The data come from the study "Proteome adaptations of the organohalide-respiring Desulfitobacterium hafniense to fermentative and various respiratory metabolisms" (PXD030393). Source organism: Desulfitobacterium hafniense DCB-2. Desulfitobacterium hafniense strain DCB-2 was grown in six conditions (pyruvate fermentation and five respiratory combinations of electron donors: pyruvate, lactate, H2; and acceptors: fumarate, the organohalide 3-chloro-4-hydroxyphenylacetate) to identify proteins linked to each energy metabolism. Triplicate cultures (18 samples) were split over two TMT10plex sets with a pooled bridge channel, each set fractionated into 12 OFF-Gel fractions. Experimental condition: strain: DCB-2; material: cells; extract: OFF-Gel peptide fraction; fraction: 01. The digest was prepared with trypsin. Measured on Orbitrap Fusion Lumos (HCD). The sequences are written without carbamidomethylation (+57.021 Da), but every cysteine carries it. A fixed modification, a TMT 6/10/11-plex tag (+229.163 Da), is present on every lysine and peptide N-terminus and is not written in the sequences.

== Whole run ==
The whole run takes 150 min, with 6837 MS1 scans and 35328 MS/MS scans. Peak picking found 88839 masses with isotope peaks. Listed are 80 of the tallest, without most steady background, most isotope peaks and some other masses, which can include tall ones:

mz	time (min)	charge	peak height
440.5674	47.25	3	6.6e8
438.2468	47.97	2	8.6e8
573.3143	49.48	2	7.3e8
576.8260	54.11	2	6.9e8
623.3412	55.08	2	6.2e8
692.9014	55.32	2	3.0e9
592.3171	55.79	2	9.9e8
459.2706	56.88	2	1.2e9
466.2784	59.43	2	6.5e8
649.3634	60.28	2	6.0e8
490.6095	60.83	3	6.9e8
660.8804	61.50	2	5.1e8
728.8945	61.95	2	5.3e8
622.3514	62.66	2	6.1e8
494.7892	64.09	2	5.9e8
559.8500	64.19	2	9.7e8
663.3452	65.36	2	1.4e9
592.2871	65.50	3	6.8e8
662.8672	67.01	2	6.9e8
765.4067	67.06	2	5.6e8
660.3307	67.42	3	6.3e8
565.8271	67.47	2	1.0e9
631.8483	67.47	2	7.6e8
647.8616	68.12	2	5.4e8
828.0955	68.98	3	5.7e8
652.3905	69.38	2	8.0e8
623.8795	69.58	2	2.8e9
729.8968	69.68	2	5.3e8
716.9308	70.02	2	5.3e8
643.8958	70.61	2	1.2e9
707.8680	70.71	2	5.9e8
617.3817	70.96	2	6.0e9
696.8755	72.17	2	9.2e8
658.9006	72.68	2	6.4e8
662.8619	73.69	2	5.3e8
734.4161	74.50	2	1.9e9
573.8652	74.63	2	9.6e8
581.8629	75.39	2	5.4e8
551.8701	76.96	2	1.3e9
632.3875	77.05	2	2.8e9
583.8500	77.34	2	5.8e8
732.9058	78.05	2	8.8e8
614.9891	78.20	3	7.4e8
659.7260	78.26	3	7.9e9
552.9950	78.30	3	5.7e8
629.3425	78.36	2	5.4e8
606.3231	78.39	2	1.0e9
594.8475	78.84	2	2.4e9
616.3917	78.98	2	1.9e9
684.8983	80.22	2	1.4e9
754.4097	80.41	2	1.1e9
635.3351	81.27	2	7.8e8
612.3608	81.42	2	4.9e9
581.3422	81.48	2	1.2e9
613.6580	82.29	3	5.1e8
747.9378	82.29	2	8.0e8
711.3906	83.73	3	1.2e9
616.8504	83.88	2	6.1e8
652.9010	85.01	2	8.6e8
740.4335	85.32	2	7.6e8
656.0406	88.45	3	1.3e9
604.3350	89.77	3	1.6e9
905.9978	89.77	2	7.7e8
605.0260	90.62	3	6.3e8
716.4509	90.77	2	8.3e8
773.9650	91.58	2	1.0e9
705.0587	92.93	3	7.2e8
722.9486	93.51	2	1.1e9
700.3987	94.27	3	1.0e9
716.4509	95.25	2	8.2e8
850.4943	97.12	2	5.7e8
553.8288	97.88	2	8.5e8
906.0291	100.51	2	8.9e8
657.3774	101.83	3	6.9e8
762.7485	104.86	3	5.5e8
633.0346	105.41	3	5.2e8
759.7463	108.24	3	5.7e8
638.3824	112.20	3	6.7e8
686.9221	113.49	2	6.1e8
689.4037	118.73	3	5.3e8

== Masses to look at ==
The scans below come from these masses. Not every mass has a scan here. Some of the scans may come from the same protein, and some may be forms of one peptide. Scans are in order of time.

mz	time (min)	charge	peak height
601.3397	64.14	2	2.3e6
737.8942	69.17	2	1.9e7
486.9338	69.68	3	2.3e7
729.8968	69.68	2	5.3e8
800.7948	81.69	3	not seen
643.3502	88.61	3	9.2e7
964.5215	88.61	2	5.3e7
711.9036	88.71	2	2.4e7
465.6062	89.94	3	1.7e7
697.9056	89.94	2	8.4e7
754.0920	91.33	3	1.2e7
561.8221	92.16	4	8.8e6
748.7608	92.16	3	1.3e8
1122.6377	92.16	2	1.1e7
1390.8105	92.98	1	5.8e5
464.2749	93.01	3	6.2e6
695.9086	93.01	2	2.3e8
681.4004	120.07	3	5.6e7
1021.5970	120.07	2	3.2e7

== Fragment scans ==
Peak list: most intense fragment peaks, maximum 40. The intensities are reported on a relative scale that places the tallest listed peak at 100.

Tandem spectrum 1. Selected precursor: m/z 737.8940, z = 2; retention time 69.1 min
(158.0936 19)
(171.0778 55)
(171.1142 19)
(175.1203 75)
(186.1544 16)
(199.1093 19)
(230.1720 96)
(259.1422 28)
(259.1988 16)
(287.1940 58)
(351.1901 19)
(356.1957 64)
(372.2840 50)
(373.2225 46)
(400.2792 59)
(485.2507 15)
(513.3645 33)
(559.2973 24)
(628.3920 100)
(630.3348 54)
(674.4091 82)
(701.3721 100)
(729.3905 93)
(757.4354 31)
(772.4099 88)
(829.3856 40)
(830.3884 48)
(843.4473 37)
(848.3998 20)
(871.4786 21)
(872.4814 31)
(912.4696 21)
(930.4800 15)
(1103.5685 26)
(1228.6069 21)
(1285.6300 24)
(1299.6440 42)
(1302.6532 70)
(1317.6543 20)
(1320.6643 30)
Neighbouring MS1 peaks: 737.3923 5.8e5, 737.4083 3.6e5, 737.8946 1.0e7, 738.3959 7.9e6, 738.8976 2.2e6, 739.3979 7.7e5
Fragment ions: nothing assigned
Peptide: no confident match

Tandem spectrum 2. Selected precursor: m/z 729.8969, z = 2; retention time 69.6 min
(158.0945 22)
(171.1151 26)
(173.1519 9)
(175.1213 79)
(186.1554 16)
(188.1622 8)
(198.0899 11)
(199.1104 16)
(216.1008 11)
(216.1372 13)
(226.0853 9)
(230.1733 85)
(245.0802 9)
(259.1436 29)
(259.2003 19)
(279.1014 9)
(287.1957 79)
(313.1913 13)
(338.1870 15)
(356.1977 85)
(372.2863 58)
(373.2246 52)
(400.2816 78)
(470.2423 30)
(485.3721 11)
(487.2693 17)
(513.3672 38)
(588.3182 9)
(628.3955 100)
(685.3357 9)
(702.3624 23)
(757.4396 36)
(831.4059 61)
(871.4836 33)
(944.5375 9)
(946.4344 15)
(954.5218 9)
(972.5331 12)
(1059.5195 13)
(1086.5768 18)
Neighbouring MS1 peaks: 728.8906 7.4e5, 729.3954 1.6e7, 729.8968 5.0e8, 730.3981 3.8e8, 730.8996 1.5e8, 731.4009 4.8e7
Fragment ions: {"175.1213": "y_1 +R", "373.2246": "y_3 +PT", "487.2693": "y_4 +N", "588.3182": "y_5 +T", "702.3624": "y_6 +N", "831.4059": "y_7 +E", "946.4344": "y_8 +D", "1059.5195": "y_9 +L", "287.1957": "b_1 +G", "400.2816": "b_2 +L", "513.3672": "b_3 +L", "628.3955": "b_4 +D", "757.4396": "b_5 +E", "871.4836": "b_6 +N", "972.5331": "b_7 +T", "1086.5768": "b_8 +N", "158.0945": "y_1-17", "259.1436": "y_2-17", "356.1977": "y_3-17", "470.2423": "y_4-17", "685.3357": "y_6-17", "954.5218": "b_7-18", "259.2003": "a_1", "372.2863": "a_2", "485.3721": "a_3", "944.5375": "a_7", "171.1151": "internal PT-28", "198.0899": "internal NT-18", "199.1104": "internal PT", "216.1008": "internal NT", "245.0802": "internal DE", "230.1733": "cleaved tag"}
Peptide: GLLDENTNPTR [confident, 99%]
From: Aldehyde oxidase and xanthine dehydrogenase molybdopterin binding (Dhaf_3146, B8G1B6)

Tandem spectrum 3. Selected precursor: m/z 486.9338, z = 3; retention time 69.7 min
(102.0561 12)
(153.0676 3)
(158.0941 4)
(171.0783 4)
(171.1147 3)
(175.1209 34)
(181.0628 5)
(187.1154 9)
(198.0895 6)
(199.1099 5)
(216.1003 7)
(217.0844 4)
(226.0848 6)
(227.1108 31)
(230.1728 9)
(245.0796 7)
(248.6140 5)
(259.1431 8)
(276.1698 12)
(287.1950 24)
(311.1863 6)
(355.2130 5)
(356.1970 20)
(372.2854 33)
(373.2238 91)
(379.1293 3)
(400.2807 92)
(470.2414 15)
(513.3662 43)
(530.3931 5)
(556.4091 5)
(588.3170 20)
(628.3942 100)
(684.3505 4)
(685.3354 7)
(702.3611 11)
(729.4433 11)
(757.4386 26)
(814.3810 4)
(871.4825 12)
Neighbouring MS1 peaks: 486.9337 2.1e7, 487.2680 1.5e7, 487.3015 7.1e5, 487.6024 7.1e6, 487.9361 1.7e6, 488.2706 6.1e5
The same neutral mass as scan 2, in a different charge state and at about the same time. Recurring here: scan 2's b_3, b_4, b_5, b_6, y_1, y_3, y_5 and y_6.
Fragment ions: {"175.1209": "y_1 +R", "276.1698": "y_2 +T", "373.2238": "y_3 +P", "187.1154": "y_3^2+", "588.3170": "y_5 +TN", "702.3611": "y_6 +N", "287.1950": "b_1 +G", "400.2807": "b_2 +L", "513.3662": "b_3 +L", "628.3942": "b_4 +D", "757.4386": "b_5 +E", "871.4825": "b_6 +N", "158.0941": "y_1-17", "259.1431": "y_2-17", "355.2130": "y_3-18", "356.1970": "y_3-17", "470.2414": "y_4-17", "684.3505": "y_6-18", "685.3354": "y_6-17", "814.3810": "y_7-17", "372.2854": "a_2", "729.4433": "a_5", "171.1147": "internal PT-28", "198.0895": "internal NT-18", "199.1099": "internal PT", "216.1003": "internal NT", "217.0844": "internal DE-28", "245.0796": "internal DE", "102.0561": "E immonium", "230.1728": "cleaved tag"}
Peptide: GLLDENTNPTR [confident, 99%]
From: Aldehyde oxidase and xanthine dehydrogenase molybdopterin binding (Dhaf_3146, B8G1B6)

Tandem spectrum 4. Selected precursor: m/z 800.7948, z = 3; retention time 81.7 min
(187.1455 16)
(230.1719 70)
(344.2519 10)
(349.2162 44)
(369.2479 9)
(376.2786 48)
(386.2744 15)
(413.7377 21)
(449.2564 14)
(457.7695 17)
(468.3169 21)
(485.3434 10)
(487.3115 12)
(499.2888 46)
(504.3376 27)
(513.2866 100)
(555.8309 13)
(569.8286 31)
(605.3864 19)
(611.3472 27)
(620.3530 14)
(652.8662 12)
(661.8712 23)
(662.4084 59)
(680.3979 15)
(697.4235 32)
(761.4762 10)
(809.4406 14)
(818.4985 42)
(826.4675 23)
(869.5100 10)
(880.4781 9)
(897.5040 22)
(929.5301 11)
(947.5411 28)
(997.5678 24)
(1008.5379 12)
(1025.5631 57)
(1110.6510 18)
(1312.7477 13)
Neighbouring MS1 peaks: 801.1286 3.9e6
Fragment ions: {"376.2786": "y_1 +K", "504.3376": "y_2 +Q", "605.3864": "y_3 +T", "662.4084": "y_4 +G", "761.4762": "y_5 +V", "818.4985": "y_6 +G", "947.5411": "y_7 +E", "386.2744": "b_1 +R", "485.3434": "b_2 +V", "697.4235": "b_4 +PD", "349.2162": "b_4^2+", "826.4675": "b_5 +E", "413.7377": "b_5^2+", "897.5040": "b_6 +A", "449.2564": "b_6^2+", "1025.5631": "b_7 +Q", "513.2866": "b_7^2+", "569.8286": "b_8^2+ +I", "620.3530": "b_9^2+ +T", "487.3115": "y_2-17", "929.5301": "y_7-18", "468.3169": "b_2-17", "680.3979": "b_4-17", "809.4406": "b_5-17", "880.4781": "b_6-17", "1008.5379": "b_7-17", "611.3472": "b_9-18^2+", "661.8712": "b_10-18^2+", "869.5100": "a_6", "997.5678": "a_7", "230.1719": "cleaved tag"}
Peptide: RVPDEAQITTIEGVGTQK [confident, 99%]
From: Aldehyde oxidase and xanthine dehydrogenase molybdopterin binding (Dhaf_3146, B8G1B6)

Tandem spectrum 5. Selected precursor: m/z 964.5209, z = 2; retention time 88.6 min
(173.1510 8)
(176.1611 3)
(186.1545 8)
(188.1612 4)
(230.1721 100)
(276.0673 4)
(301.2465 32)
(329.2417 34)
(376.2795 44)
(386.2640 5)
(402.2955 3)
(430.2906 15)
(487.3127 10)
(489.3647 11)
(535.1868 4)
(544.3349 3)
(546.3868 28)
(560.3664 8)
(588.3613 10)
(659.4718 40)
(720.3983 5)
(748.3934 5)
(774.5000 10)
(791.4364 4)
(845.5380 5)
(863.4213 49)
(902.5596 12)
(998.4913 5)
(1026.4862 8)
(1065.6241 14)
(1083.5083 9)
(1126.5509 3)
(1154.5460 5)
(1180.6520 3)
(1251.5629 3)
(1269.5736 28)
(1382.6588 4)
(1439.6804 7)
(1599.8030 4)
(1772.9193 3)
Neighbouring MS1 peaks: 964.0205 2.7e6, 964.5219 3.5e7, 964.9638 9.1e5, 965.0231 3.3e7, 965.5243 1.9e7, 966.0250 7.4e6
Fragment ions: {"376.2795": "y_1 +K", "489.3647": "y_2 +I", "546.3868": "y_3 +G", "659.4718": "y_4 +L", "774.5000": "y_5 +D", "845.5380": "y_6 +A", "902.5596": "y_7 +G", "1065.6241": "y_8 +Y", "1180.6520": "y_9 +D", "1599.8030": "y_13", "329.2417": "b_1 +V", "430.2906": "b_2 +T", "487.3127": "b_3 +G", "588.3613": "b_4 +T", "748.3934": "b_5 +C", "863.4213": "b_6 +D", "1026.4862": "b_7 +Y", "1083.5083": "b_8 +G", "1154.5460": "b_9 +A", "1269.5736": "b_10 +D", "1382.6588": "b_11 +L", "1439.6804": "b_12 +G", "1251.5629": "b_10-18", "301.2465": "a_1", "402.2955": "a_2", "560.3664": "a_4", "720.3983": "a_5", "998.4913": "a_7", "1126.5509": "a_9", "276.0673": "internal CD", "230.1721": "cleaved tag"}
Peptide: VTGTCDYGADLGIK [confident, 99%]
From: Aldehyde oxidase and xanthine dehydrogenase molybdopterin binding (Dhaf_3146, B8G1B6)

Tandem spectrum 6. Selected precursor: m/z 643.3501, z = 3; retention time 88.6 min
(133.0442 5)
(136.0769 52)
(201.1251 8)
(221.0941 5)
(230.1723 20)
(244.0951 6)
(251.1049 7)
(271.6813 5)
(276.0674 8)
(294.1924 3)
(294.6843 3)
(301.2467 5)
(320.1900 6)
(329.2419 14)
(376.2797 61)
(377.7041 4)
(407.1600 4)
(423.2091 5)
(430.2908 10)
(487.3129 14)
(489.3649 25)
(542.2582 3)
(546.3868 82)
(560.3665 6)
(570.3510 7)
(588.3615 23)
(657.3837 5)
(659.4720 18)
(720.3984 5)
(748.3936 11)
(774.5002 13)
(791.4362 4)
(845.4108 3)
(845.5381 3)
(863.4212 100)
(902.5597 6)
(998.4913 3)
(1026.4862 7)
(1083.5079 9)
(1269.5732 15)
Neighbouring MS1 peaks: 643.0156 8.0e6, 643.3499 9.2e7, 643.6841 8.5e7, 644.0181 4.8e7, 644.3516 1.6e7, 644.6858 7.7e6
Same neutral mass as scan 5, in a different charge state and at about the same time. Recurring here: that scan's b_10, y_1, y_2, y_3, y_4, y_5, y_6 and y_7.
Fragment ions: {"376.2797": "y_1 +K", "489.3649": "y_2 +I", "546.3868": "y_3 +G", "659.4720": "y_4 +L", "774.5002": "y_5 +D", "845.5381": "y_6 +A", "902.5597": "y_7 +G", "329.2419": "b_1 +V", "430.2908": "b_2 +T", "487.3129": "b_3 +G", "588.3615": "b_4 +T", "748.3936": "b_5 +C", "863.4212": "b_6 +D", "1026.4862": "b_7 +Y", "1083.5079": "b_8 +G", "1269.5732": "b_10 +AD", "570.3510": "b_4-18", "845.4108": "b_6-18", "301.2467": "a_1", "560.3665": "a_4", "720.3984": "a_5", "998.4913": "a_7", "221.0941": "internal YG", "244.0951": "internal GAD", "276.0674": "internal CD", "407.1600": "internal DYGA", "133.0442": "C(cam) immonium", "136.0769": "Y immonium", "230.1723": "cleaved tag"}
Peptide: VTGTCDYGADLGIK [confident, 99%]
From: Aldehyde oxidase and xanthine dehydrogenase molybdopterin binding (Dhaf_3146, B8G1B6)

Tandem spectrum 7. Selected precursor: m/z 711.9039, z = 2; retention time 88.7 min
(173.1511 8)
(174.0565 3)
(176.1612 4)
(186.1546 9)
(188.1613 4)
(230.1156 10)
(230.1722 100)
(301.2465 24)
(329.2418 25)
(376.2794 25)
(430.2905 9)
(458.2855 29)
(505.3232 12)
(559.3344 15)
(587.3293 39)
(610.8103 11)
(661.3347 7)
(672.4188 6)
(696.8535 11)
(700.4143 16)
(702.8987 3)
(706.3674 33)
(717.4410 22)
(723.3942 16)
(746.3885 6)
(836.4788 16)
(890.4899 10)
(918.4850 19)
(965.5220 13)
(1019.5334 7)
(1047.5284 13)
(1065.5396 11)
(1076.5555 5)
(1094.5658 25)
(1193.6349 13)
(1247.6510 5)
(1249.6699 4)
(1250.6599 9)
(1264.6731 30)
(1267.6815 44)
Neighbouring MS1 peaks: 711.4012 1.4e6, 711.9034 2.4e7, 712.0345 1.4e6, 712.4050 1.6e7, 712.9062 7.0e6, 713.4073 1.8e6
Fragment ions: {"376.2794": "y_1 +K", "505.3232": "y_2 +E", "723.3942": "y_3 +W[+31.9898]", "836.4788": "y_4 +L", "965.5220": "y_5 +E", "1094.5658": "y_6 +E", "329.2418": "b_1 +V", "458.2855": "b_2 +E", "587.3293": "b_3 +E", "700.4143": "b_4 +L", "918.4850": "b_5 +W[+31.9898]", "1047.5284": "b_6 +E", "706.3674": "y_3-17", "1076.5555": "y_6-18", "301.2465": "a_1", "430.2905": "a_2", "559.3344": "a_3", "672.4188": "a_4", "890.4899": "a_5", "1019.5334": "a_6", "702.8987": "precursor-18^2+", "230.1722": "cleaved tag"}
Peptide: VEELW[+31.9898]EK [probable, 90%]
From: Aldehyde oxidase and xanthine dehydrogenase molybdopterin binding (Dhaf_3146, B8G1B6)

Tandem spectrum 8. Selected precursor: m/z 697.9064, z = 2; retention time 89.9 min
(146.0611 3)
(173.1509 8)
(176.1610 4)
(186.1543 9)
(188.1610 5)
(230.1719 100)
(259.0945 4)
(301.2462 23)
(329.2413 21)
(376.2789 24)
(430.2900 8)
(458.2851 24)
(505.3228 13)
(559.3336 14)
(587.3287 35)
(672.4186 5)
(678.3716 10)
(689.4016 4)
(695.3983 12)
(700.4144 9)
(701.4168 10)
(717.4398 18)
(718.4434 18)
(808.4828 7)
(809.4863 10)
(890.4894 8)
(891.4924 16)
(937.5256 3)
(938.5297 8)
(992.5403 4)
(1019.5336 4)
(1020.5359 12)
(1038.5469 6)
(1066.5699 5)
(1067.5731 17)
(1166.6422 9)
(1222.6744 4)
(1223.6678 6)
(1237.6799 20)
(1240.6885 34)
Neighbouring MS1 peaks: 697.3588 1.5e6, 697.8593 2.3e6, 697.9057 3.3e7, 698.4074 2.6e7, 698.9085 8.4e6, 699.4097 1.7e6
Against scan 7, this peptide measures about 28.00 Da lighter. The peaks in common include that scan's b_1, b_2, b_3, b_4, y_1 and y_2. Shifted by that mass: scan 7's b_5 to 890.4894, b_6 to 1019.5336, y_3 to 695.3983, y_4 to 808.4828, y_5 to 937.5256.
Fragment ions: {"376.2789": "y_1 +K", "505.3228": "y_2 +E", "695.3983": "y_3 +W[+3.9949]", "808.4828": "y_4 +L", "937.5256": "y_5 +E", "1066.5699": "y_6 +E", "329.2413": "b_1 +V", "458.2851": "b_2 +E", "587.3287": "b_3 +E", "700.4144": "b_4 +L", "890.4894": "b_5 +W[+3.9949]", "1019.5336": "b_6 +E", "678.3716": "y_3-17", "301.2462": "a_1", "430.2900": "a_2", "559.3336": "a_3", "672.4186": "a_4", "230.1719": "cleaved tag"}
Peptide: VEELW[+3.9949]EK [probable, 90%]
From: Aldehyde oxidase and xanthine dehydrogenase molybdopterin binding (Dhaf_3146, B8G1B6)

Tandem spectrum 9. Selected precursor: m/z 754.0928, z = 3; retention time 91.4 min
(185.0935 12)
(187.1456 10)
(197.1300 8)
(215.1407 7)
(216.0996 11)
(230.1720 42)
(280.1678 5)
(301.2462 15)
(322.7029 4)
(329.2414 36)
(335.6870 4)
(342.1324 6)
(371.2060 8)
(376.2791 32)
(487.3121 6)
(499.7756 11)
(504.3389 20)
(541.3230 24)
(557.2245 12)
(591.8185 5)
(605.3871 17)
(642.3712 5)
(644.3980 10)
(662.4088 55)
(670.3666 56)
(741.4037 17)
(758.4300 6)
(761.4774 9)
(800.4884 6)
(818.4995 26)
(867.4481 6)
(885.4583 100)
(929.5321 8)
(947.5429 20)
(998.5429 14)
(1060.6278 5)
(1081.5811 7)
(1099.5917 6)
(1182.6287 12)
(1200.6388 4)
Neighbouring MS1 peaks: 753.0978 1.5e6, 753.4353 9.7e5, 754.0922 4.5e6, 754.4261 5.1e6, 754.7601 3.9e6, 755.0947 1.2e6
Fragment ions: nothing assigned
Peptide: none found

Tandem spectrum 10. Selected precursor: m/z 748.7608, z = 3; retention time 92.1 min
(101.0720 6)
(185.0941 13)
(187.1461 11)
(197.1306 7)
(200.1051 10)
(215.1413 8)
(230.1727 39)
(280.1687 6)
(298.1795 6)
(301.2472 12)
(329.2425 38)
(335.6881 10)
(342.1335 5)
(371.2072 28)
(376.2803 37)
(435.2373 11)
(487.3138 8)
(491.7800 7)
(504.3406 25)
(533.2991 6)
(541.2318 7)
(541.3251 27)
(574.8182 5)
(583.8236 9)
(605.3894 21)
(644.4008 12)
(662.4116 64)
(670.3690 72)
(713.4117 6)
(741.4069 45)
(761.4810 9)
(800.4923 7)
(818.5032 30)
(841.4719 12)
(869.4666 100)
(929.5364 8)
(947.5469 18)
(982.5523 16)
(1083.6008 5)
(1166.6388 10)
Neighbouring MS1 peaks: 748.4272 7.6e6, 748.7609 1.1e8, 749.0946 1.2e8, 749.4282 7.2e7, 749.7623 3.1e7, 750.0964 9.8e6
Compared with scan 4, this peptide measures about 156.10 Da lighter. The peaks in common include scan 4's y_1, y_2, y_3, y_4, y_5, y_6 and y_7. Moved by the same mass: that scan's b_2 to 329.2425 (b_1 here), b_4 to 541.3251 (b_3 here), b_5 to 670.3690 (b_4 here), b_6 to 741.4069 (b_5 here), b_7 to 869.4666 (b_6 here).
Fragment ions: {"376.2803": "y_1 +K", "504.3406": "y_2 +Q", "605.3894": "y_3 +T", "662.4116": "y_4 +G", "761.4810": "y_5 +V", "818.5032": "y_6 +G", "947.5469": "y_7 +E", "329.2425": "b_1 +V", "541.3251": "b_3 +PD", "670.3690": "b_4 +E", "741.4069": "b_5 +A", "869.4666": "b_6 +Q", "982.5523": "b_7 +I", "1083.6008": "b_8 +T", "487.3138": "y_2-17", "644.4008": "y_4-18", "800.4923": "y_6-18", "929.5364": "y_7-18", "1166.6388": "b_9-18", "301.2472": "a_1", "713.4117": "a_5", "841.4719": "a_6", "187.1461": "internal IT-28", "197.1306": "internal IT-18", "200.1051": "internal AQ", "215.1413": "internal IT", "342.1335": "internal PDE", "541.2318": "internal PDEAQ", "101.0720": "Q immonium", "230.1727": "cleaved tag"}
Peptide: VPDEAQITTIEGVGTQK [confident, 99%]
From: Aldehyde oxidase and xanthine dehydrogenase molybdopterin binding (Dhaf_3146, B8G1B6)

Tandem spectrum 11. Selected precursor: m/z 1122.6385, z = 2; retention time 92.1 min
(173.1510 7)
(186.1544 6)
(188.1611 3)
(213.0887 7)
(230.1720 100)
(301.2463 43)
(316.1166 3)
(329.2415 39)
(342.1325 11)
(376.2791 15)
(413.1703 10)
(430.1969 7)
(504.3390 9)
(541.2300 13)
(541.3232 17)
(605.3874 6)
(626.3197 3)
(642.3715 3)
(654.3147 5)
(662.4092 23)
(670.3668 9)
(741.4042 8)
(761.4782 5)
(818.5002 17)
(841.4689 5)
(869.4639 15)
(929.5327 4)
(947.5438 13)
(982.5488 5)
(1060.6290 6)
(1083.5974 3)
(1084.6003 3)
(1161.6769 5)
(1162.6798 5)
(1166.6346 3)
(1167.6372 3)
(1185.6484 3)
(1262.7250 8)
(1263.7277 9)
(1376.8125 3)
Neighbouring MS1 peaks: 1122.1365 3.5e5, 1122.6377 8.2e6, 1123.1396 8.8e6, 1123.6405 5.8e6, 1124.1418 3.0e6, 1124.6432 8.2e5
Same neutral mass as scan 10, in a different charge state and at about the same time. The peaks in common include that scan's b_8, y_1, y_2, y_3, y_4, y_5, y_6 and y_7.
Fragment ions: {"376.2791": "y_1 +K", "504.3390": "y_2 +Q", "605.3874": "y_3 +T", "662.4092": "y_4 +G", "761.4782": "y_5 +V", "818.5002": "y_6 +G", "947.5438": "y_7 +E", "1060.6290": "y_8 +I", "1161.6769": "y_9 +T", "1262.7250": "y_10 +T", "329.2415": "b_1 +V", "541.3232": "b_3 +PD", "670.3668": "b_4 +E", "741.4042": "b_5 +A", "869.4639": "b_6 +Q", "982.5488": "b_7 +I", "1083.5974": "b_8 +T", "929.5327": "y_7-18", "1166.6346": "b_9-18", "301.2463": "a_1", "642.3715": "a_4", "841.4689": "a_6", "213.0887": "internal PD", "316.1166": "internal DEA", "342.1325": "internal PDE", "413.1703": "internal PDEA", "541.2300": "internal PDEAQ", "654.3147": "internal PDEAQI", "230.1720": "cleaved tag", "1084.6003": "b_8 13C", "1162.6798": "y_9 13C", "1167.6372": "b_9-18 13C", "1263.7277": "y_10 13C"}
Peptide: VPDEAQITTIEGVGTQK [confident, 99%]
From: Aldehyde oxidase and xanthine dehydrogenase molybdopterin binding (Dhaf_3146, B8G1B6)

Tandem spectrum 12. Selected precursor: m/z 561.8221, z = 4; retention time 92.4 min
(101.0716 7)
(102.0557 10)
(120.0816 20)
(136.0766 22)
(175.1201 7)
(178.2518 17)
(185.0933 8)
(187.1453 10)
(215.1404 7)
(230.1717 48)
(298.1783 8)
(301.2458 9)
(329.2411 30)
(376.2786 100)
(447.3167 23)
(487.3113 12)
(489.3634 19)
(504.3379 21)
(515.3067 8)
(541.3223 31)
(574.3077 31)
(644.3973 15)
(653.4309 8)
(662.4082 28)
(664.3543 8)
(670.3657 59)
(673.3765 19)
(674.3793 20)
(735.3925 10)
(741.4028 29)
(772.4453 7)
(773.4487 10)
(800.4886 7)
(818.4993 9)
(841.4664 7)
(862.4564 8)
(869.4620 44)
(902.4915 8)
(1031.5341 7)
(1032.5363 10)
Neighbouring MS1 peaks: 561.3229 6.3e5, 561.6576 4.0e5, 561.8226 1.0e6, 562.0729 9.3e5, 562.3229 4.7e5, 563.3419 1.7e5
The same neutral mass as scan 10, in a different charge state and at about the same time. Recurring here: that scan's b_3, b_4, b_5, b_6, y_1, y_2, y_4 and y_6.
Fragment ions: {"376.2786": "y_1 +K", "504.3379": "y_2 +Q", "662.4082": "y_4 +GT", "818.4993": "y_6 +GV", "329.2411": "b_1 +V", "541.3223": "b_3 +PD", "670.3657": "b_4 +E", "741.4028": "b_5 +A", "869.4620": "b_6 +Q", "487.3113": "y_2-17", "644.3973": "y_4-18", "800.4886": "y_6-18", "301.2458": "a_1", "841.4664": "a_6", "187.1453": "internal IT-28", "215.1404": "internal IT", "101.0716": "Q immonium", "102.0557": "E immonium", "230.1717": "cleaved tag"}
Peptide: VPDEAQITTIEGVGTQK [confident, 99%]
From: Aldehyde oxidase and xanthine dehydrogenase molybdopterin binding (Dhaf_3146, B8G1B6)

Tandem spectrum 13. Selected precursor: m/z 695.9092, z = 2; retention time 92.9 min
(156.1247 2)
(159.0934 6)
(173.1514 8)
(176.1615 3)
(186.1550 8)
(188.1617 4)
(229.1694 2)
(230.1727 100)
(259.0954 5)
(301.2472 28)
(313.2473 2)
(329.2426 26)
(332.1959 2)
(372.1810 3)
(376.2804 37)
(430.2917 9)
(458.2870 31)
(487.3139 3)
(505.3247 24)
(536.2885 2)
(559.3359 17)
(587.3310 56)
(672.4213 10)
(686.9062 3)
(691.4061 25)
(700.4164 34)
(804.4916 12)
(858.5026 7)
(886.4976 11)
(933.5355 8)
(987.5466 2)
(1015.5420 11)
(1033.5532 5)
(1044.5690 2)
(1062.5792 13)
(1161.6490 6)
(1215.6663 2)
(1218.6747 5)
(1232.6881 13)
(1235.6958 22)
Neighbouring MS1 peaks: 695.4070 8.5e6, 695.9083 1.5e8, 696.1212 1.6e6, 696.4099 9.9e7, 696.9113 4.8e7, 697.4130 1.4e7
Compared with scan 8, this peptide measures about 3.99 Da lighter. Shared peaks include that scan's b_1, b_2, b_3, b_4, y_1 and y_2. Moved by the same mass: that scan's b_5 to 886.4976, b_6 to 1015.5420, y_3 to 691.4061, y_4 to 804.4916, y_5 to 933.5355.
Fragment ions: {"376.2804": "y_1 +K", "505.3247": "y_2 +E", "691.4061": "y_3 +W", "804.4916": "y_4 +L", "933.5355": "y_5 +E", "1062.5792": "y_6 +E", "329.2426": "b_1 +V", "458.2870": "b_2 +E", "587.3310": "b_3 +E", "700.4164": "b_4 +L", "886.4976": "b_5 +W", "1015.5420": "b_6 +E", "487.3139": "y_2-18", "1044.5690": "y_6-18", "301.2472": "a_1", "430.2917": "a_2", "559.3359": "a_3", "672.4213": "a_4", "858.5026": "a_5", "987.5466": "a_6", "686.9062": "precursor-18^2+", "259.0954": "internal EE", "372.1810": "internal EEL", "159.0934": "W immonium", "230.1727": "cleaved tag"}
Peptide: VEELWEK [confident, 99%]
From: Aldehyde oxidase and xanthine dehydrogenase molybdopterin binding (Dhaf_3146, B8G1B6)

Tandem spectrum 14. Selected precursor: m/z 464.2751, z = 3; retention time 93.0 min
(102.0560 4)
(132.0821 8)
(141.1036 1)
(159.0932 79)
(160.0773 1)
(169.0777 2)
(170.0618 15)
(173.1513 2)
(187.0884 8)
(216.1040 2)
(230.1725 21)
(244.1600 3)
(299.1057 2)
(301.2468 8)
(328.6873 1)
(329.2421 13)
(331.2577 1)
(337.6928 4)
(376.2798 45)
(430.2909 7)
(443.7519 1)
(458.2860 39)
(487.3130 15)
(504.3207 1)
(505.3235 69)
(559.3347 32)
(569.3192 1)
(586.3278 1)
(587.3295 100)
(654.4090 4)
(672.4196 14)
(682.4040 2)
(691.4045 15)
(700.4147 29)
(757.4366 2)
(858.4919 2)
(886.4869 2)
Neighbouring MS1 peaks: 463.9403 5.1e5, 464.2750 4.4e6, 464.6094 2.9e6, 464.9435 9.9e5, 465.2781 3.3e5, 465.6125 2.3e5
Same neutral mass as scan 13, at another charge and at about the same time. Shared peaks include that scan's b_1, b_2, b_3, b_4, y_1, y_2 and y_3.
Fragment ions: {"376.2798": "y_1 +K", "505.3235": "y_2 +E", "691.4045": "y_3 +W", "329.2421": "b_1 +V", "458.2860": "b_2 +E", "587.3295": "b_3 +E", "700.4147": "b_4 +L", "487.3130": "y_2-18", "244.1600": "y_2-18^2+", "337.6928": "y_3-17^2+", "569.3192": "b_3-18", "682.4040": "b_4-18", "301.2468": "a_1", "430.2909": "a_2", "559.3347": "a_3", "672.4196": "a_4", "102.0560": "E immonium", "159.0932": "W immonium", "230.1725": "cleaved tag"}
Peptide: VEELWEK [confident, 99%]
From: Aldehyde oxidase and xanthine dehydrogenase molybdopterin binding (Dhaf_3146, B8G1B6)

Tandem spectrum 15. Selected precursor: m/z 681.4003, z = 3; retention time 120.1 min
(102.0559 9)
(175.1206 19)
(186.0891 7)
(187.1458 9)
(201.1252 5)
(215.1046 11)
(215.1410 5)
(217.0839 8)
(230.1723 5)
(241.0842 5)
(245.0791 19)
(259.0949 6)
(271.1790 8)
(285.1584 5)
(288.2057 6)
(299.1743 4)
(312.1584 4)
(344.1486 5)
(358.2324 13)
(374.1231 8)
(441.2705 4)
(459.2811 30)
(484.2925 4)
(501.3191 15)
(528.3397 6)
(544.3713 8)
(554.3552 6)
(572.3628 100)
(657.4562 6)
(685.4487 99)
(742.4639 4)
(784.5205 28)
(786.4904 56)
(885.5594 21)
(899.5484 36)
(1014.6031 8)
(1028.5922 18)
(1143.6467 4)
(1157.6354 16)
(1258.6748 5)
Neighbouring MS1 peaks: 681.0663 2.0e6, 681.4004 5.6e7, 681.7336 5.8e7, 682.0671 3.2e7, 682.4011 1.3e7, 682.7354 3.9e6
Fragment ions: {"175.1206": "y_1 +R", "288.2057": "y_2 +L", "501.3191": "y_4 +NV", "786.4904": "y_7 +TLA", "885.5594": "y_8 +V", "1014.6031": "y_9 +E", "1143.6467": "y_10 +E", "1258.6748": "y_11 +D", "358.2324": "b_1 +Q", "459.2811": "b_2 +T", "572.3628": "b_3 +L", "685.4487": "b_4 +I", "784.5205": "b_5 +V", "899.5484": "b_6 +D", "1028.5922": "b_7 +E", "1157.6354": "b_8 +E", "271.1790": "y_2-17", "484.2925": "y_4-17", "441.2705": "b_2-18", "554.3552": "b_3-18", "544.3713": "a_3", "657.4562": "a_4", "186.0891": "internal AN", "187.1458": "internal TL-28", "201.1252": "internal VT", "215.1046": "internal VD", "215.1410": "internal TL", "217.0839": "internal DE-28", "241.0842": "internal EE-18", "245.0791": "internal DE", "259.0949": "internal EE", "285.1584": "internal ANV", "299.1743": "internal LAN", "344.1486": "internal VDE", "374.1231": "internal DEE", "102.0559": "E immonium", "230.1723": "cleaved tag"}
Peptide: QTLIVDEEVTLANVLR [confident, 98%]
From: Aldehyde oxidase and xanthine dehydrogenase molybdopterin binding (Dhaf_3146, B8G1B6)

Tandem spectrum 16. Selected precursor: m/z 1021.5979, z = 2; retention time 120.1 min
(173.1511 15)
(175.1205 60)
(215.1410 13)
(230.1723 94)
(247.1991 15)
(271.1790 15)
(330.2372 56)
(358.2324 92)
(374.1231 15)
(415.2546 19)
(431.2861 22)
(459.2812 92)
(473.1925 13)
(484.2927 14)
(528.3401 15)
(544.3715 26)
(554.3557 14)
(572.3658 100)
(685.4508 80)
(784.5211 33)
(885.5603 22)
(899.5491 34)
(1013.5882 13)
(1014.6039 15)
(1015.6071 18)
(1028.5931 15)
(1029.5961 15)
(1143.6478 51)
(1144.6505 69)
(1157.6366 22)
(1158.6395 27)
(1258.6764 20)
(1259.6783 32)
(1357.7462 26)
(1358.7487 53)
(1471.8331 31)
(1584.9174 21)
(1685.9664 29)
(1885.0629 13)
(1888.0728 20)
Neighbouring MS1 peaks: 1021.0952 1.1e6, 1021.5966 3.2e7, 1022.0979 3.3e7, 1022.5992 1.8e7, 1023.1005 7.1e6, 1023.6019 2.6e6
Same neutral mass as scan 15, in a different charge state and at about the same time. Shared peaks include that scan's b_6, b_7, b_8, y_1, y_8, y_9, y_10 and y_11.
Fragment ions: {"175.1205": "y_1 +R", "885.5603": "y_8", "1014.6039": "y_9 +E", "1143.6478": "y_10 +E", "1258.6764": "y_11 +D", "358.2324": "b_1 +Q", "459.2812": "b_2 +T", "572.3658": "b_3 +L", "685.4508": "b_4 +I", "784.5211": "b_5 +V", "899.5491": "b_6 +D", "1028.5931": "b_7 +E", "1157.6366": "b_8 +E", "1357.7462": "b_10 +VT", "271.1790": "y_2-17", "484.2927": "y_4-17", "554.3557": "b_3-18", "330.2372": "a_1", "431.2861": "a_2", "544.3715": "a_3", "215.1410": "internal TL", "374.1231": "internal DEE", "473.1925": "internal VDEE", "230.1723": "cleaved tag", "1015.6071": "y_9 13C", "1029.5961": "b_7 13C", "1144.6505": "y_10 13C", "1158.6395": "b_8 13C"}
Peptide: QTLIVDEEVTLANVLR [probable, 90%]; QTLIVDEEVTALNVLR [unlikely, 10%]
The peaks leave doubt about the order of one residue pair.
From: Aldehyde oxidase and xanthine dehydrogenase molybdopterin binding (Dhaf_3146, B8G1B6)

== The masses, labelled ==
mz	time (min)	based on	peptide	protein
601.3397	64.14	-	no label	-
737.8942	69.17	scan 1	no label	-
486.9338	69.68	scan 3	GLLDENTNPTR	Aldehyde oxidase and xanthine dehydrogenase molybdopterin binding (B8G1B6)
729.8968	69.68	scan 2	GLLDENTNPTR	Aldehyde oxidase and xanthine dehydrogenase molybdopterin binding (B8G1B6)
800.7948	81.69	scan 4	RVPDEAQITTIEGVGTQK	Aldehyde oxidase and xanthine dehydrogenase molybdopterin binding (B8G1B6)
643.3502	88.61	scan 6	VTGTCDYGADLGIK	Aldehyde oxidase and xanthine dehydrogenase molybdopterin binding (B8G1B6)
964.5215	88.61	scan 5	VTGTCDYGADLGIK	Aldehyde oxidase and xanthine dehydrogenase molybdopterin binding (B8G1B6)
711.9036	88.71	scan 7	VEELW[+31.9898]EK	Aldehyde oxidase and xanthine dehydrogenase molybdopterin binding (B8G1B6)
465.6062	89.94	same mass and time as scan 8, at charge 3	VEELW[+3.9949]EK	Aldehyde oxidase and xanthine dehydrogenase molybdopterin binding (B8G1B6)
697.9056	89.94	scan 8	VEELW[+3.9949]EK	Aldehyde oxidase and xanthine dehydrogenase molybdopterin binding (B8G1B6)
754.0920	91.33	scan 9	no label	-
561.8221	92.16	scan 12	VPDEAQITTIEGVGTQK	Aldehyde oxidase and xanthine dehydrogenase molybdopterin binding (B8G1B6)
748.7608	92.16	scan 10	VPDEAQITTIEGVGTQK	Aldehyde oxidase and xanthine dehydrogenase molybdopterin binding (B8G1B6)
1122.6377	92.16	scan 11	VPDEAQITTIEGVGTQK	Aldehyde oxidase and xanthine dehydrogenase molybdopterin binding (B8G1B6)
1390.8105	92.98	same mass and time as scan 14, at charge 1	VEELWEK	Aldehyde oxidase and xanthine dehydrogenase molybdopterin binding (B8G1B6)
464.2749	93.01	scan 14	VEELWEK	Aldehyde oxidase and xanthine dehydrogenase molybdopterin binding (B8G1B6)
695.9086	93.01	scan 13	VEELWEK	Aldehyde oxidase and xanthine dehydrogenase molybdopterin binding (B8G1B6)
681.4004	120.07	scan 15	QTLIVDEEVTLANVLR	Aldehyde oxidase and xanthine dehydrogenase molybdopterin binding (B8G1B6)
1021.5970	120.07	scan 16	QTLIVDEEVTLANVLR	Aldehyde oxidase and xanthine dehydrogenase molybdopterin binding (B8G1B6)

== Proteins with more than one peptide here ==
- Scans 2, 3, 4, 5, 6, 7, 8, 10, 11, 12, 13, 14, 15 and 16: 6 peptides of Aldehyde oxidase and xanthine dehydrogenase molybdopterin binding (Dhaf_3146, B8G1B6). These scans cover residues 13-28, 66-83, 113-123, 162-168 and 189-202 of its 910 residues.